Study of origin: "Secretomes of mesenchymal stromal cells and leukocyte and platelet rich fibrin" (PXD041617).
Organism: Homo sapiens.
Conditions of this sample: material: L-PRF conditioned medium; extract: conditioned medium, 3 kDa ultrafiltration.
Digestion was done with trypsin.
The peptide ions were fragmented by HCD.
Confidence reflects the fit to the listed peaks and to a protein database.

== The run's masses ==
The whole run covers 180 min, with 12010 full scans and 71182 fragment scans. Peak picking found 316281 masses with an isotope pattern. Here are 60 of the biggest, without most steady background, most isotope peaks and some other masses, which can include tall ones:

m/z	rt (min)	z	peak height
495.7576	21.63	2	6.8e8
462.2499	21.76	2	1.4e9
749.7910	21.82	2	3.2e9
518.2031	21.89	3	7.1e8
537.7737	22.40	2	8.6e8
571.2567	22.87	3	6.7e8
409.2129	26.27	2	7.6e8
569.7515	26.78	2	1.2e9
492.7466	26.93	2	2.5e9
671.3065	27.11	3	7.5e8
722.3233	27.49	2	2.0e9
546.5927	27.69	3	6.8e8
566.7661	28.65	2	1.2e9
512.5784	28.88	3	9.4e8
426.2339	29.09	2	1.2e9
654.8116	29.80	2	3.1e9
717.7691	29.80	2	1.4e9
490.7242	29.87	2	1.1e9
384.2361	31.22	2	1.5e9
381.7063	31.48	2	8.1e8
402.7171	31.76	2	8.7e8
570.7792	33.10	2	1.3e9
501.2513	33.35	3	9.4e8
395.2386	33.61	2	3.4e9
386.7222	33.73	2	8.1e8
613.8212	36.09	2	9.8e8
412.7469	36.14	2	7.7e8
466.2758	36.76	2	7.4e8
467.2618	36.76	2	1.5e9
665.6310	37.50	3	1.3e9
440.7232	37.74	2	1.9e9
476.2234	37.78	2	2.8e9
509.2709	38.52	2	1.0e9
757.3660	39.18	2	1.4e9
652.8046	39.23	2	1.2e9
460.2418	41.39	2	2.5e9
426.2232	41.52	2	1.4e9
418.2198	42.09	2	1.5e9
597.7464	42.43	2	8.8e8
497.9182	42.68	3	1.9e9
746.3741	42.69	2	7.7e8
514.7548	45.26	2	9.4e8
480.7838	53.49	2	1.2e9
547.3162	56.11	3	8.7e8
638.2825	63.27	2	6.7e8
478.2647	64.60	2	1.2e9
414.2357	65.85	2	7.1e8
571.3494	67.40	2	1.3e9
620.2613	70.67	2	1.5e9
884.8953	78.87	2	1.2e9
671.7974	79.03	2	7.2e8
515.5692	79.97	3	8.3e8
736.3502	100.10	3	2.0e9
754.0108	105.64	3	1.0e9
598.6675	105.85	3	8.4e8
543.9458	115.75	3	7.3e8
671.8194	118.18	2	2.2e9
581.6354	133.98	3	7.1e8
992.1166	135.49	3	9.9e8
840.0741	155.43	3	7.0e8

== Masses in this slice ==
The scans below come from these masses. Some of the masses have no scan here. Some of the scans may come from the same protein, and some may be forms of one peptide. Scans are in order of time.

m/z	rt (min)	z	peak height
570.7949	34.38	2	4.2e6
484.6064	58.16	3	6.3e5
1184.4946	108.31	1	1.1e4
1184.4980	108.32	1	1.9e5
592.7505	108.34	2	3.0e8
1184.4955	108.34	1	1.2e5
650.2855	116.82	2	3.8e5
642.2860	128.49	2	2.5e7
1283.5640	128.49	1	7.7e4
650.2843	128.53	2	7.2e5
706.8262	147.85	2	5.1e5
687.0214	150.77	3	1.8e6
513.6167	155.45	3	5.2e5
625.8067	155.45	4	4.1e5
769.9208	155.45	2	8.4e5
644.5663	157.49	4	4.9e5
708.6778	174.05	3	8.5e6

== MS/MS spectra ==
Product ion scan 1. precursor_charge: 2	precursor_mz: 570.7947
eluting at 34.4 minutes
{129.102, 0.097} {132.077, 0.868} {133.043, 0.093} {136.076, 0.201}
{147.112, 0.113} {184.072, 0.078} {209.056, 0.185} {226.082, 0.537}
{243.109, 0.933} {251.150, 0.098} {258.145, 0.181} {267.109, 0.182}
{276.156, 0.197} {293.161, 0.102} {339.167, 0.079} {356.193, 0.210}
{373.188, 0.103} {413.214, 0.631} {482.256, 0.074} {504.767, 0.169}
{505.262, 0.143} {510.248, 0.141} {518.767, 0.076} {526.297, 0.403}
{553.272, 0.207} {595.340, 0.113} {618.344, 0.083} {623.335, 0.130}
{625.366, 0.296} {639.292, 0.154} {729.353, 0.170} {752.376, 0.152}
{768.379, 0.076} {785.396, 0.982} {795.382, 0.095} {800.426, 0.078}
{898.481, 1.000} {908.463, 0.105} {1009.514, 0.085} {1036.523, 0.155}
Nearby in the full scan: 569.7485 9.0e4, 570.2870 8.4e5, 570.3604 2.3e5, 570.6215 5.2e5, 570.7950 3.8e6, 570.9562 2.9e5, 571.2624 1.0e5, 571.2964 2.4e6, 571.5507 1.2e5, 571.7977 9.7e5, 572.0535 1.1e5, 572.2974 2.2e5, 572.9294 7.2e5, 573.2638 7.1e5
Best hit: NQLC[+57.0215]VLHEK
Probability correct: 99%
Other possibilities: none in contention
From: Albumin (ALB, P02768)
Fragment ions: {"129.102": "y1-H2O", "133.043": "immonium C(cam)", "147.112": "y1", "226.082": "b2-NH3", "243.109": "b2", "251.150": "internal-LH", "258.145": "y2-H2O", "267.109": "internal-HE", "276.156": "y2", "339.167": "b3-NH3", "356.193": "b3", "373.188": "internal-LC[+57.0215]V", "413.214": "y3", "504.767": "y8-H2O^2", "505.262": "y8-NH3^2", "510.248": "internal-C[+57.0215]VLH", "526.297": "y4", "625.366": "y5", "785.396": "y6", "898.481": "y7", "1009.514": "y8-NH3"}

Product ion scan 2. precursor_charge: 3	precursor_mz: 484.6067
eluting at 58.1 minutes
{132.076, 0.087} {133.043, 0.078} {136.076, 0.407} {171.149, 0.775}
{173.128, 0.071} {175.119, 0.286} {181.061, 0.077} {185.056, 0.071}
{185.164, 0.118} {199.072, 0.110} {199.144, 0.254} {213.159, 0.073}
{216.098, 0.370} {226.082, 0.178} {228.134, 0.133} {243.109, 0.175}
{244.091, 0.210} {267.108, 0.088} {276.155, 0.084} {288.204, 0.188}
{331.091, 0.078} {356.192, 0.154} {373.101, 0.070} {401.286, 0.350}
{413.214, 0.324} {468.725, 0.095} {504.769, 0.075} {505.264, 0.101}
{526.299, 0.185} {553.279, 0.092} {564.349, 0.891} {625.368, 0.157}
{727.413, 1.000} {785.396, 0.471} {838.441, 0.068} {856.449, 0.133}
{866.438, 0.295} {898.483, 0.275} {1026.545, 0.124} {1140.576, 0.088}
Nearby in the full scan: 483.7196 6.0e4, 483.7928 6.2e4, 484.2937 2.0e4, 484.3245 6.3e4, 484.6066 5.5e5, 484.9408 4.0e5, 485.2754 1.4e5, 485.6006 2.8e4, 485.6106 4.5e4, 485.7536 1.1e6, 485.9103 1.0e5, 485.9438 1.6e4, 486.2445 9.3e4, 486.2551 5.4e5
Relative to scan 1, this peptide measures about 311.22 Da heavier. Shared peaks include scan 1's y2, y3, y4, y5, y6 and y7.
Best hit: VVLNQLC[+57.0215]VLHEK
Probability correct: 99%
Other possibilities: none in contention
From: Albumin (ALB, P02768)
Fragment ions: {"133.043": "immonium C(cam)", "171.149": "a2", "199.144": "b2", "276.155": "y2", "356.192": "internal-LNQ", "413.214": "y3", "504.769": "y8-H2O^2", "505.264": "y8-NH3^2", "526.299": "y4", "625.368": "y5", "785.396": "y6", "898.483": "y7", "1026.545": "y8", "1140.576": "y9"}

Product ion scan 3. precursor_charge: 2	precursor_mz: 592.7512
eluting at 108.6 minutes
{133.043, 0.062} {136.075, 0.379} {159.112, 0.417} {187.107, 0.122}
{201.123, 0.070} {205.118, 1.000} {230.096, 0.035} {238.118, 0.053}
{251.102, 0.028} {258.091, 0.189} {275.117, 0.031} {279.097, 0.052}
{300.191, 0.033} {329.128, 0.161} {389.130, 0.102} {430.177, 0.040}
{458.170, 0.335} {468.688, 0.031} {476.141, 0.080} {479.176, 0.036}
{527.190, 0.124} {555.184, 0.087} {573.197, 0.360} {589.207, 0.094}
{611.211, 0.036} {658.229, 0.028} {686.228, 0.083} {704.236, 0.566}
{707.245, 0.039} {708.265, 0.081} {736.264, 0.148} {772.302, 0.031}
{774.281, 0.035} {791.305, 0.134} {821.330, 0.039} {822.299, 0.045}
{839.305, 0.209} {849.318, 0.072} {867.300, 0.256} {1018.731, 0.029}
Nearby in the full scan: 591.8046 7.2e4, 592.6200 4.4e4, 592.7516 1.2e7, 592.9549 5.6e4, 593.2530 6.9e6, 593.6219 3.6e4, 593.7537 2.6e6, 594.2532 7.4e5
Best hit: MPC[+57.0215]AEDYLSV
Probability correct: 99%
Other possibilities: none in contention
From: Albumin (ALB, P02768)
Fragment ions: {"133.043": "immonium C(cam)", "136.075": "immonium Y", "187.107": "y2-H2O", "201.123": "internal-LS", "205.118": "y2", "230.096": "internal-PC[+57.0215]-CO", "251.102": "internal-DY-CO", "258.091": "internal-PC[+57.0215]", "279.097": "internal-DY", "300.191": "y3-H2O", "329.128": "internal-PC[+57.0215]A", "389.130": "b3", "458.170": "internal-PC[+57.0215]AE", "476.141": "internal-C[+57.0215]AED", "479.176": "internal-AEDY", "573.197": "internal-PC[+57.0215]AED", "589.207": "b5", "686.228": "b6-H2O", "704.236": "b6", "839.305": "a7", "867.300": "b7"}

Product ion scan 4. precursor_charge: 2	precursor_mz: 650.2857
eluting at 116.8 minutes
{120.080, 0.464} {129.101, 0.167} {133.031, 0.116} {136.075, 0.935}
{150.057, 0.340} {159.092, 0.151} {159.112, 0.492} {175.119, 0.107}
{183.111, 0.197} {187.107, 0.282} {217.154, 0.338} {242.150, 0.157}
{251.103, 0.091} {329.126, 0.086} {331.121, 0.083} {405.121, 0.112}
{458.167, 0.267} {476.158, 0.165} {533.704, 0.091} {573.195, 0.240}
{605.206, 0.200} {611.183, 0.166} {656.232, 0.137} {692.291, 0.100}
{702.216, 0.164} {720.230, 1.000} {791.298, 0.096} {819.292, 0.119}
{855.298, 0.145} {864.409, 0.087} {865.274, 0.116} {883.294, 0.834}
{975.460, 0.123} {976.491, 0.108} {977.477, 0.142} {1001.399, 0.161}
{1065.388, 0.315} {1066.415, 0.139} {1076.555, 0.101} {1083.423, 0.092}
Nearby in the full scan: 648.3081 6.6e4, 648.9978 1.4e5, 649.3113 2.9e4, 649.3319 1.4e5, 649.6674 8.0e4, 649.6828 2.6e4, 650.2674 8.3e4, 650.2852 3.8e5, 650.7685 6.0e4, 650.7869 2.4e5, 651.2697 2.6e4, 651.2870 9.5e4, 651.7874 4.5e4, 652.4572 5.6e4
Best hit: M[+15.9949]PC[+57.0215]AEDYLSVV
Probability correct: 98%
Other possibilities: none in contention
From: Albumin (ALB, P02768)
Fragment ions: {"136.075": "immonium Y", "159.112": "internal-SV-CO", "187.107": "internal-SV", "217.154": "y2", "329.126": "internal-PC[+57.0215]A", "405.121": "b3", "458.167": "internal-PC[+57.0215]AE", "476.158": "b4", "573.195": "internal-PC[+57.0215]AED", "605.206": "b5", "656.232": "b6-CH4SO", "702.216": "b6-H2O", "720.230": "b6", "819.292": "b7-CH4SO", "855.298": "a7", "865.274": "b7-H2O", "883.294": "b7", "1065.388": "b9-H2O", "1083.423": "b9"}

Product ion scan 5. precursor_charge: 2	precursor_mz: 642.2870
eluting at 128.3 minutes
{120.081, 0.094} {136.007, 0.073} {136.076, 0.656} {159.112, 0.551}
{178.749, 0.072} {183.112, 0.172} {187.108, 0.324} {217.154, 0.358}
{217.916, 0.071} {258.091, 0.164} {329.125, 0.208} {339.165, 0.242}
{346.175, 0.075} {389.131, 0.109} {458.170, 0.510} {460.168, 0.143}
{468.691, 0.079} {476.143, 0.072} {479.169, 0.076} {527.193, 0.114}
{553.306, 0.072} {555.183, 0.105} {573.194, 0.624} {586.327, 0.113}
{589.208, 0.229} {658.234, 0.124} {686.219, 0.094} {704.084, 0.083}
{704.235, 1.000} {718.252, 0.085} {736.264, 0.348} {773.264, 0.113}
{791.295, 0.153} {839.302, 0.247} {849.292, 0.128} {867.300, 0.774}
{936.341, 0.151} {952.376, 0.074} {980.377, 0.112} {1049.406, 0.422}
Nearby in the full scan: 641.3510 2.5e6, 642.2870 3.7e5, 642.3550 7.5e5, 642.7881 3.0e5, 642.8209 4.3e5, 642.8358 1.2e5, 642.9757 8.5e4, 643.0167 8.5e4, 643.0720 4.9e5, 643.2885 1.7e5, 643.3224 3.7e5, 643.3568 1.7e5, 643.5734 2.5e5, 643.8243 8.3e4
Compared with scan 4, the neutral mass is about 16.00 Da lighter. The peaks in common include that scan's y2. Moved by the same mass: scan 4's b3 to 389.131, b4 to 460.168, b5 to 589.208, b6 to 704.235, b7 to 867.300.
Best hit: MPC[+57.0215]AEDYLSVV
Probability correct: 98%
Other possibilities: none in contention
From: Albumin (ALB, P02768)
Fragment ions: {"136.076": "immonium Y", "159.112": "internal-SV-CO", "187.108": "internal-SV", "217.154": "y2", "258.091": "internal-PC[+57.0215]", "329.125": "internal-PC[+57.0215]A", "389.131": "b3", "458.170": "internal-PC[+57.0215]AE", "460.168": "b4", "476.143": "internal-C[+57.0215]AED", "573.194": "internal-PC[+57.0215]AED", "589.208": "b5", "686.219": "b6-H2O", "704.235": "b6", "736.264": "internal-PC[+57.0215]AEDY", "839.302": "a7", "849.292": "b7-H2O", "867.300": "b7", "980.377": "b8", "1049.406": "b9-H2O"}

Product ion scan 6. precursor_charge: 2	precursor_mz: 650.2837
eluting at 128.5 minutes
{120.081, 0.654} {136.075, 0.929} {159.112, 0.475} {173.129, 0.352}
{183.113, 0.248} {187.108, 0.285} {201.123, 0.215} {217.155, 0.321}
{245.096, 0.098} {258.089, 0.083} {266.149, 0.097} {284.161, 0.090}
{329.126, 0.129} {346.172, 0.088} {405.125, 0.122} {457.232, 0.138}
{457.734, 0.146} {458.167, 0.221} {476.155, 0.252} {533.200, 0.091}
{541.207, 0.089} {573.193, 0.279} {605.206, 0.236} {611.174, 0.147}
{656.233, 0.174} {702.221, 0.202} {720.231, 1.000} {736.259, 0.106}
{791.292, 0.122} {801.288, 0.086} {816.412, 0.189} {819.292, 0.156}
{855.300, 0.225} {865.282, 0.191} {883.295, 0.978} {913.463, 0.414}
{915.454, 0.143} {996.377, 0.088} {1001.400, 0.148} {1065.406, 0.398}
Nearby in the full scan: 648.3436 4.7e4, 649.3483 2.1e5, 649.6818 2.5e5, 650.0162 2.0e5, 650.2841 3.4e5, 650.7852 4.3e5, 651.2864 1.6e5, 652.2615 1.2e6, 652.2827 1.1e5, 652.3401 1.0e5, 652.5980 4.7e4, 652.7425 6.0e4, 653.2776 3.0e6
Same precursor as scan 4, but 12 min later. The peaks in common include scan 4's b3, b5, b6, b7 and y2.
Best hit: M[+15.9949]PC[+57.0215]AEDYLSVV
Probability correct: 95%
Other possibilities: none in contention
From: Albumin (ALB, P02768)
Fragment ions: {"136.075": "immonium Y", "159.112": "internal-SV-CO", "173.129": "internal-LS-CO", "183.113": "internal-LS-H2O", "187.108": "internal-SV", "201.123": "internal-LS", "217.155": "y2", "245.096": "b2", "258.089": "internal-PC[+57.0215]", "329.126": "internal-PC[+57.0215]A", "405.125": "b3", "458.167": "internal-PC[+57.0215]AE", "541.207": "b5-CH4SO", "573.193": "internal-PC[+57.0215]AED", "605.206": "b5", "656.233": "b6-CH4SO", "702.221": "b6-H2O", "720.231": "b6", "736.259": "internal-PC[+57.0215]AEDY", "819.292": "b7-CH4SO", "855.300": "a7", "865.282": "b7-H2O", "883.295": "b7", "996.377": "b8", "1065.406": "b9-H2O"}

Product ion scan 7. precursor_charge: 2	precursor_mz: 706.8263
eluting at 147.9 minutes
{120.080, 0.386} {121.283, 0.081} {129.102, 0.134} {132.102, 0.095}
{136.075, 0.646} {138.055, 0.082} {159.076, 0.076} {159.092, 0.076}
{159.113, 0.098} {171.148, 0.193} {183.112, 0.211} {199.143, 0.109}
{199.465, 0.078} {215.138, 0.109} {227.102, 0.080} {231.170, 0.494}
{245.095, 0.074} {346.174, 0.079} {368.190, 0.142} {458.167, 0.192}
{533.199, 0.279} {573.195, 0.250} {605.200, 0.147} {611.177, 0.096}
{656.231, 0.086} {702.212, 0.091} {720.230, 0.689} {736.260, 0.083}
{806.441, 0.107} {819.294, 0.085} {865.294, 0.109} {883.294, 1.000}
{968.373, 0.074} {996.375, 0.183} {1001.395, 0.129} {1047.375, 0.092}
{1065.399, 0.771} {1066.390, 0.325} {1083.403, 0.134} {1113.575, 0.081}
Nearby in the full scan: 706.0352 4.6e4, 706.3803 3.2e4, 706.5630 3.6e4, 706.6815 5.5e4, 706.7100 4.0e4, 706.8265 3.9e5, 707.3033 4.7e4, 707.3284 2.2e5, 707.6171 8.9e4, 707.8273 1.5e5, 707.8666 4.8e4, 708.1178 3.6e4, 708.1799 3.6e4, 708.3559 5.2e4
Relative to scan 4, this peptide measures about 113.08 Da heavier. Shared peaks include that scan's b5, b6, b7 and b9.
Best hit: M[+15.9949]PC[+57.0215]AEDYLSVVL
Probability correct: 95%
Other possibilities: none in contention
From: Albumin (ALB, P02768)
Fragment ions: {"132.102": "y1", "136.075": "immonium Y", "171.148": "internal-VV-CO", "199.143": "internal-VV", "231.170": "y2", "245.095": "b2", "458.167": "internal-PC[+57.0215]AE", "573.195": "internal-PC[+57.0215]AED", "605.200": "b5", "656.231": "b6-CH4SO", "702.212": "b6-H2O", "720.230": "b6", "736.260": "internal-PC[+57.0215]AEDY", "819.294": "b7-CH4SO", "883.294": "b7", "996.375": "b8", "1065.399": "b9-H2O", "1083.403": "b9"}

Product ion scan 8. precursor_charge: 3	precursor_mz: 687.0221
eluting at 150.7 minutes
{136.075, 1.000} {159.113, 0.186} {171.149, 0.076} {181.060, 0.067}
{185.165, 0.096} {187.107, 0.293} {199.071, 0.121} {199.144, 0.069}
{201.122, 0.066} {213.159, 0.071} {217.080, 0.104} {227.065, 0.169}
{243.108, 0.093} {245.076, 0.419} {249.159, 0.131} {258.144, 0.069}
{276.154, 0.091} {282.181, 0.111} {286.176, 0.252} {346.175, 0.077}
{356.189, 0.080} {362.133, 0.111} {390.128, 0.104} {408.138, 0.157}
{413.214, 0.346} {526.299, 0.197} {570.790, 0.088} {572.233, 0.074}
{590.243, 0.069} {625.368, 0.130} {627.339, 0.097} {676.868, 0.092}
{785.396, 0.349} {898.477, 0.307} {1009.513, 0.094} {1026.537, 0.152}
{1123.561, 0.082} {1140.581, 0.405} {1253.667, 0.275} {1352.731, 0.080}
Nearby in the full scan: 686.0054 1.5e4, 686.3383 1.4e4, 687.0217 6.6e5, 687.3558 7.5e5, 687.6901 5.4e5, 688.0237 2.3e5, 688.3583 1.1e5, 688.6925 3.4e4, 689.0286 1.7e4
Against scan 2, this peptide measures about 607.25 Da heavier. Recurring here: scan 2's y2, y3, y4, y5, y6, y7, y8 and y9.
Best hit: EDYLSVVLNQLC[+57.0215]VLHEK
Probability correct: 99%
Other possibilities: none in contention
From: Albumin (ALB, P02768)
Fragment ions: {"136.075": "immonium Y", "159.113": "internal-SV-CO", "171.149": "internal-VV-CO", "185.165": "internal-VL-CO", "187.107": "internal-SV", "199.144": "internal-VV", "201.122": "internal-LS", "213.159": "internal-VL", "217.080": "a2", "227.065": "b2-H2O", "243.108": "internal-NQ", "245.076": "b2", "258.144": "y2-H2O", "276.154": "y2", "286.176": "internal-SVV", "356.189": "internal-LNQ", "390.128": "b3-H2O", "408.138": "b3", "413.214": "y3", "526.299": "y4", "570.790": "y9^2", "590.243": "b5-H2O", "625.368": "y5", "627.339": "y10^2", "676.868": "y11^2", "785.396": "y6", "898.477": "y7", "1009.513": "y8-NH3", "1026.537": "y8", "1123.561": "y9-NH3", "1140.581": "y9", "1253.667": "y10", "1352.731": "y11"}

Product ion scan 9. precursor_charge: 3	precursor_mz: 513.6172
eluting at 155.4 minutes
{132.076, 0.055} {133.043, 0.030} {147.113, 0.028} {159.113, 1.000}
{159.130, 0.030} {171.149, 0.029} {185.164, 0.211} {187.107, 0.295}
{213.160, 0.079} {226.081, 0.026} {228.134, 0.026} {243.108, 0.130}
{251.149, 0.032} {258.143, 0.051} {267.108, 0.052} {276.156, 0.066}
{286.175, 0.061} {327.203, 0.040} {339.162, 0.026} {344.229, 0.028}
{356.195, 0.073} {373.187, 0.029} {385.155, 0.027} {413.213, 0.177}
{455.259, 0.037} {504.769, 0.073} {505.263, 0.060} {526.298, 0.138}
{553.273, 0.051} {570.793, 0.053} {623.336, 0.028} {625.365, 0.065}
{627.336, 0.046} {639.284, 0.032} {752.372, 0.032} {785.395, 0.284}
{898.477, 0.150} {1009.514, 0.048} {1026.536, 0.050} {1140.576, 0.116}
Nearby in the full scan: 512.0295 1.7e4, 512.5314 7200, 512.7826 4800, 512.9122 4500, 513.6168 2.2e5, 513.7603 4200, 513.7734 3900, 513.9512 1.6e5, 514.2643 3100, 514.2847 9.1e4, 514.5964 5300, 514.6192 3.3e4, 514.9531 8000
Relative to scan 2, this peptide measures about 87.03 Da heavier. Recurring here: scan 2's y2, y3, y4, y5, y6, y7, y8 and y9. Shifted by that mass: that scan's b2 to 286.175 (b3 here).
Best hit: SVVLNQLC[+57.0215]VLHEK
Probability correct: 99%
Other possibilities: none in contention
From: Albumin (ALB, P02768)
Fragment ions: {"133.043": "immonium C(cam)", "147.113": "y1", "159.113": "a2", "185.164": "internal-VL-CO", "187.107": "b2", "213.160": "internal-VL", "228.134": "internal-LN", "243.108": "internal-NQ", "251.149": "internal-LH", "258.143": "y2-H2O", "267.108": "internal-HE", "276.156": "y2", "286.175": "b3", "327.203": "internal-VLN", "356.195": "internal-LNQ", "373.187": "internal-LC[+57.0215]V", "413.213": "y3", "455.259": "internal-VLNQ", "504.769": "y8-H2O^2", "505.263": "y8-NH3^2", "526.298": "y4", "570.793": "y9^2", "623.336": "b11-H2O^2", "625.365": "y5", "627.336": "y10^2", "785.395": "y6", "898.477": "y7", "1009.514": "y8-NH3", "1026.536": "y8", "1140.576": "y9"}

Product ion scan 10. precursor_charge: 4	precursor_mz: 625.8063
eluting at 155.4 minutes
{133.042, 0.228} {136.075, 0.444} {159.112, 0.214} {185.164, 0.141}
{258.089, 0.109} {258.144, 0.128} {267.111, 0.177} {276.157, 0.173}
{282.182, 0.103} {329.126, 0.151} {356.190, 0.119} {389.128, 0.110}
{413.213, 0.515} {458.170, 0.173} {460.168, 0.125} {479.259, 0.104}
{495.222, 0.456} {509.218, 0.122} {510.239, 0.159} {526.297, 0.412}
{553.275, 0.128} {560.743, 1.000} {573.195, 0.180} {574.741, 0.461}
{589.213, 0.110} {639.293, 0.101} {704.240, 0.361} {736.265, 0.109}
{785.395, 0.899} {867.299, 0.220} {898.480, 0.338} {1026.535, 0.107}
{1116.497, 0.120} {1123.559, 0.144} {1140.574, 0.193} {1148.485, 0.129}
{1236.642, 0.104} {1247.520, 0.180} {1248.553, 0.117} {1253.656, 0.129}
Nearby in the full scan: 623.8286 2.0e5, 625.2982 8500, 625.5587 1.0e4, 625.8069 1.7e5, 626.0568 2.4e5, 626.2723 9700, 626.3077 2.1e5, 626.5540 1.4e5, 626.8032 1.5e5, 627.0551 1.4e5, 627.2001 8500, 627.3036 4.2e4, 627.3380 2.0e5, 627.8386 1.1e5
Against scan 8, this peptide measures about 441.15 Da heavier. Shared peaks include that scan's y2, y3, y4, y6, y7, y8, y9 and y10.
Best hit: MPC[+57.0215]AEDYLS[-18.0106]VVLNQLC[+57.0215]VLHEK
Probability correct: 80%
Other possibilities: none in contention
From: Albumin (ALB, P02768), if the peptide is right
Fragment ions: {"133.042": "immonium C(cam)", "136.075": "immonium Y", "258.089": "internal-PC[+57.0215]", "258.144": "y2-H2O", "267.111": "internal-HE", "276.157": "y2", "282.182": "internal-LS[-18.0106]V", "329.126": "internal-PC[+57.0215]A", "356.190": "internal-LNQ", "389.128": "b3", "413.213": "y3", "458.170": "internal-PC[+57.0215]AE", "460.168": "b4", "479.259": "internal-VLHE", "526.297": "y4", "573.195": "internal-PC[+57.0215]AED", "589.213": "b5", "704.240": "b6", "785.395": "y6", "867.299": "b7", "898.480": "y7", "1026.535": "y8", "1123.559": "y9-NH3", "1140.574": "y9", "1148.485": "b10", "1236.642": "y10-NH3", "1247.520": "b11", "1253.656": "y10"}

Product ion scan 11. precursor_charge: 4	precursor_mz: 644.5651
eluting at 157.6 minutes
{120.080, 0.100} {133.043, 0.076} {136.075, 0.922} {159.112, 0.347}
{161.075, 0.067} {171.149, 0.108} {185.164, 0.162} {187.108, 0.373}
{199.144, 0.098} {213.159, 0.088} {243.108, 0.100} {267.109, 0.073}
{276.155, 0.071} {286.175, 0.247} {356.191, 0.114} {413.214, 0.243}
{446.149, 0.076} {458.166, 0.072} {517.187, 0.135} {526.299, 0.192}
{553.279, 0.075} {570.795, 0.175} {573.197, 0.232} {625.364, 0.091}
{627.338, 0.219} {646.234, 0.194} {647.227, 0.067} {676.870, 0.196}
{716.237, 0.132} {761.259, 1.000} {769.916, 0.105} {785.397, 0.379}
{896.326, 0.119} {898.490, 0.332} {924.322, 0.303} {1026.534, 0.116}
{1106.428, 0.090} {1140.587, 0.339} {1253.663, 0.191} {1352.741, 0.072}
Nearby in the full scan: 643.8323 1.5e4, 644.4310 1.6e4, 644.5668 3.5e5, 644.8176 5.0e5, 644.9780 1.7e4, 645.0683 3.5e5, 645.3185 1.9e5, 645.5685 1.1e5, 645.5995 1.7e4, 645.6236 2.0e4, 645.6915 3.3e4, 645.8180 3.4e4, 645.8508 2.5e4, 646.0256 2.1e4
Against scan 8, the neutral mass is about 516.19 Da heavier. Shared peaks include that scan's y7, y8, y9, y9^2, y10, y10^2, y11 and y11^2. Shifted by that mass: scan 8's b2 to 761.259 (b6 here), b3 to 924.322 (b7 here).
Best hit: [+57.0215]-MPC[+57.0215]AEDYLSVVLNQLC[+57.0215]VLHEK
Probability correct: 70%
Other possibilities: none in contention
From: Albumin (ALB, P02768), if the peptide is right
Fragment ions: {"133.043": "immonium C(cam)", "136.075": "immonium Y", "159.112": "internal-SV-CO", "161.075": "a1", "171.149": "internal-VV-CO", "185.164": "internal-VL-CO", "187.108": "internal-SV", "199.144": "internal-VV", "213.159": "internal-VL", "243.108": "internal-NQ", "267.109": "internal-HE", "276.155": "y2", "286.175": "internal-SVV", "356.191": "internal-LNQ", "413.214": "y3", "446.149": "b3", "517.187": "b4", "526.299": "y4", "570.795": "y9^2", "573.197": "internal-PC[+57.0215]AED", "625.364": "y5", "627.338": "y10^2", "646.234": "b5", "676.870": "y11^2", "761.259": "b6", "769.916": "y13^2", "785.397": "y6", "896.326": "a7", "898.490": "y7", "924.322": "b7", "1026.534": "y8", "1106.428": "b9-H2O", "1140.587": "y9", "1253.663": "y10", "1352.741": "y11"}

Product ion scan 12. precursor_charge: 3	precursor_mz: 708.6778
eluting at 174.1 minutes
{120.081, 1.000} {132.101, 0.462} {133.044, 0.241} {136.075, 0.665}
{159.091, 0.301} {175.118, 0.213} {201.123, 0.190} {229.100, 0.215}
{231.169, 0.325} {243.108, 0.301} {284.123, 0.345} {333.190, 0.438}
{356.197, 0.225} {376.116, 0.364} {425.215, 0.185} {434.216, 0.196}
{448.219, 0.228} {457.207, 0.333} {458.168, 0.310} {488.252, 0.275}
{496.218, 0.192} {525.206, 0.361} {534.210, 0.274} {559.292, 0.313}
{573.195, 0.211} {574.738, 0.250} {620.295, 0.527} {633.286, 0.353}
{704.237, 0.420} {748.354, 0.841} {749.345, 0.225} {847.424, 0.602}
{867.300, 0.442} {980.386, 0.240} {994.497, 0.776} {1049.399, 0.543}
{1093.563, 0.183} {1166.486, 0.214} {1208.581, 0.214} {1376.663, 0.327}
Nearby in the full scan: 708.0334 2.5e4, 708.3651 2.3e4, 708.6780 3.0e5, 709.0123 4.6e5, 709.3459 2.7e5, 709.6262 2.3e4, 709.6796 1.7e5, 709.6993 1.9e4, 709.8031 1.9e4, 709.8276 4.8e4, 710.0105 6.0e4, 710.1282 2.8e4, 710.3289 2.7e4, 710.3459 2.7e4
Compared with scan 5, this peptide measures about 840.45 Da heavier. The peaks in common include that scan's b6, b7 and b8.
Best hit: MPC[+57.0215]AEDYLSVVLNQLC[+57.0215]VL
Probability correct: 90%
Other possibilities: none in contention
From: Albumin (ALB, P02768)
Fragment ions: {"132.101": "y1", "133.044": "immonium C(cam)", "136.075": "immonium Y", "229.100": "b2", "231.169": "y2", "458.168": "internal-PC[+57.0215]AE", "573.195": "internal-PC[+57.0215]AED", "704.237": "b6", "867.300": "b7", "980.386": "b8", "1049.399": "b9-H2O", "1166.486": "b10"}

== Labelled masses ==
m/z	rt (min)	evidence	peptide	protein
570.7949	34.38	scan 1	NQLC[+57.0215]VLHEK	ALB
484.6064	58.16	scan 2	VVLNQLC[+57.0215]VLHEK	ALB
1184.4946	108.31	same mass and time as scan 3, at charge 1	MPC[+57.0215]AEDYLSV	ALB
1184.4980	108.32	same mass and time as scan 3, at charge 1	MPC[+57.0215]AEDYLSV	ALB
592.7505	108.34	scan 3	MPC[+57.0215]AEDYLSV	ALB
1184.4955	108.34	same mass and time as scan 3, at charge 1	MPC[+57.0215]AEDYLSV	ALB
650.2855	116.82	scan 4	M[+15.9949]PC[+57.0215]AEDYLSVV	ALB
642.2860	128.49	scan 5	MPC[+57.0215]AEDYLSVV	ALB
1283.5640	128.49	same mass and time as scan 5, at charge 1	MPC[+57.0215]AEDYLSVV	ALB
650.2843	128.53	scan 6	M[+15.9949]PC[+57.0215]AEDYLSVV	ALB
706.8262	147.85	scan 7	M[+15.9949]PC[+57.0215]AEDYLSVVL	ALB
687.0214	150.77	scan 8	EDYLSVVLNQLC[+57.0215]VLHEK	ALB
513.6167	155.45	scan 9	SVVLNQLC[+57.0215]VLHEK	ALB
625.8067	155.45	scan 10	MPC[+57.0215]AEDYLS[-18.0106]VVLNQLC[+57.0215]VLHEK (uncertain)	ALB, if the peptide is right
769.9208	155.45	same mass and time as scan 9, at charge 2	SVVLNQLC[+57.0215]VLHEK	ALB
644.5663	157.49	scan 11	[+57.0215]-MPC[+57.0215]AEDYLSVVLNQLC[+57.0215]VLHEK (uncertain)	ALB, if the peptide is right
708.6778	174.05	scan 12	MPC[+57.0215]AEDYLSVVLNQLC[+57.0215]VL	ALB

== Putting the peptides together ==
- Scans 1, 2, 3, 4, 5, 6, 7, 8, 9 and 12: 8 peptides of Albumin (ALB, P02768). These scans cover residues 470-490 of its 609 residues. Scans 10 and 11 may belong here too.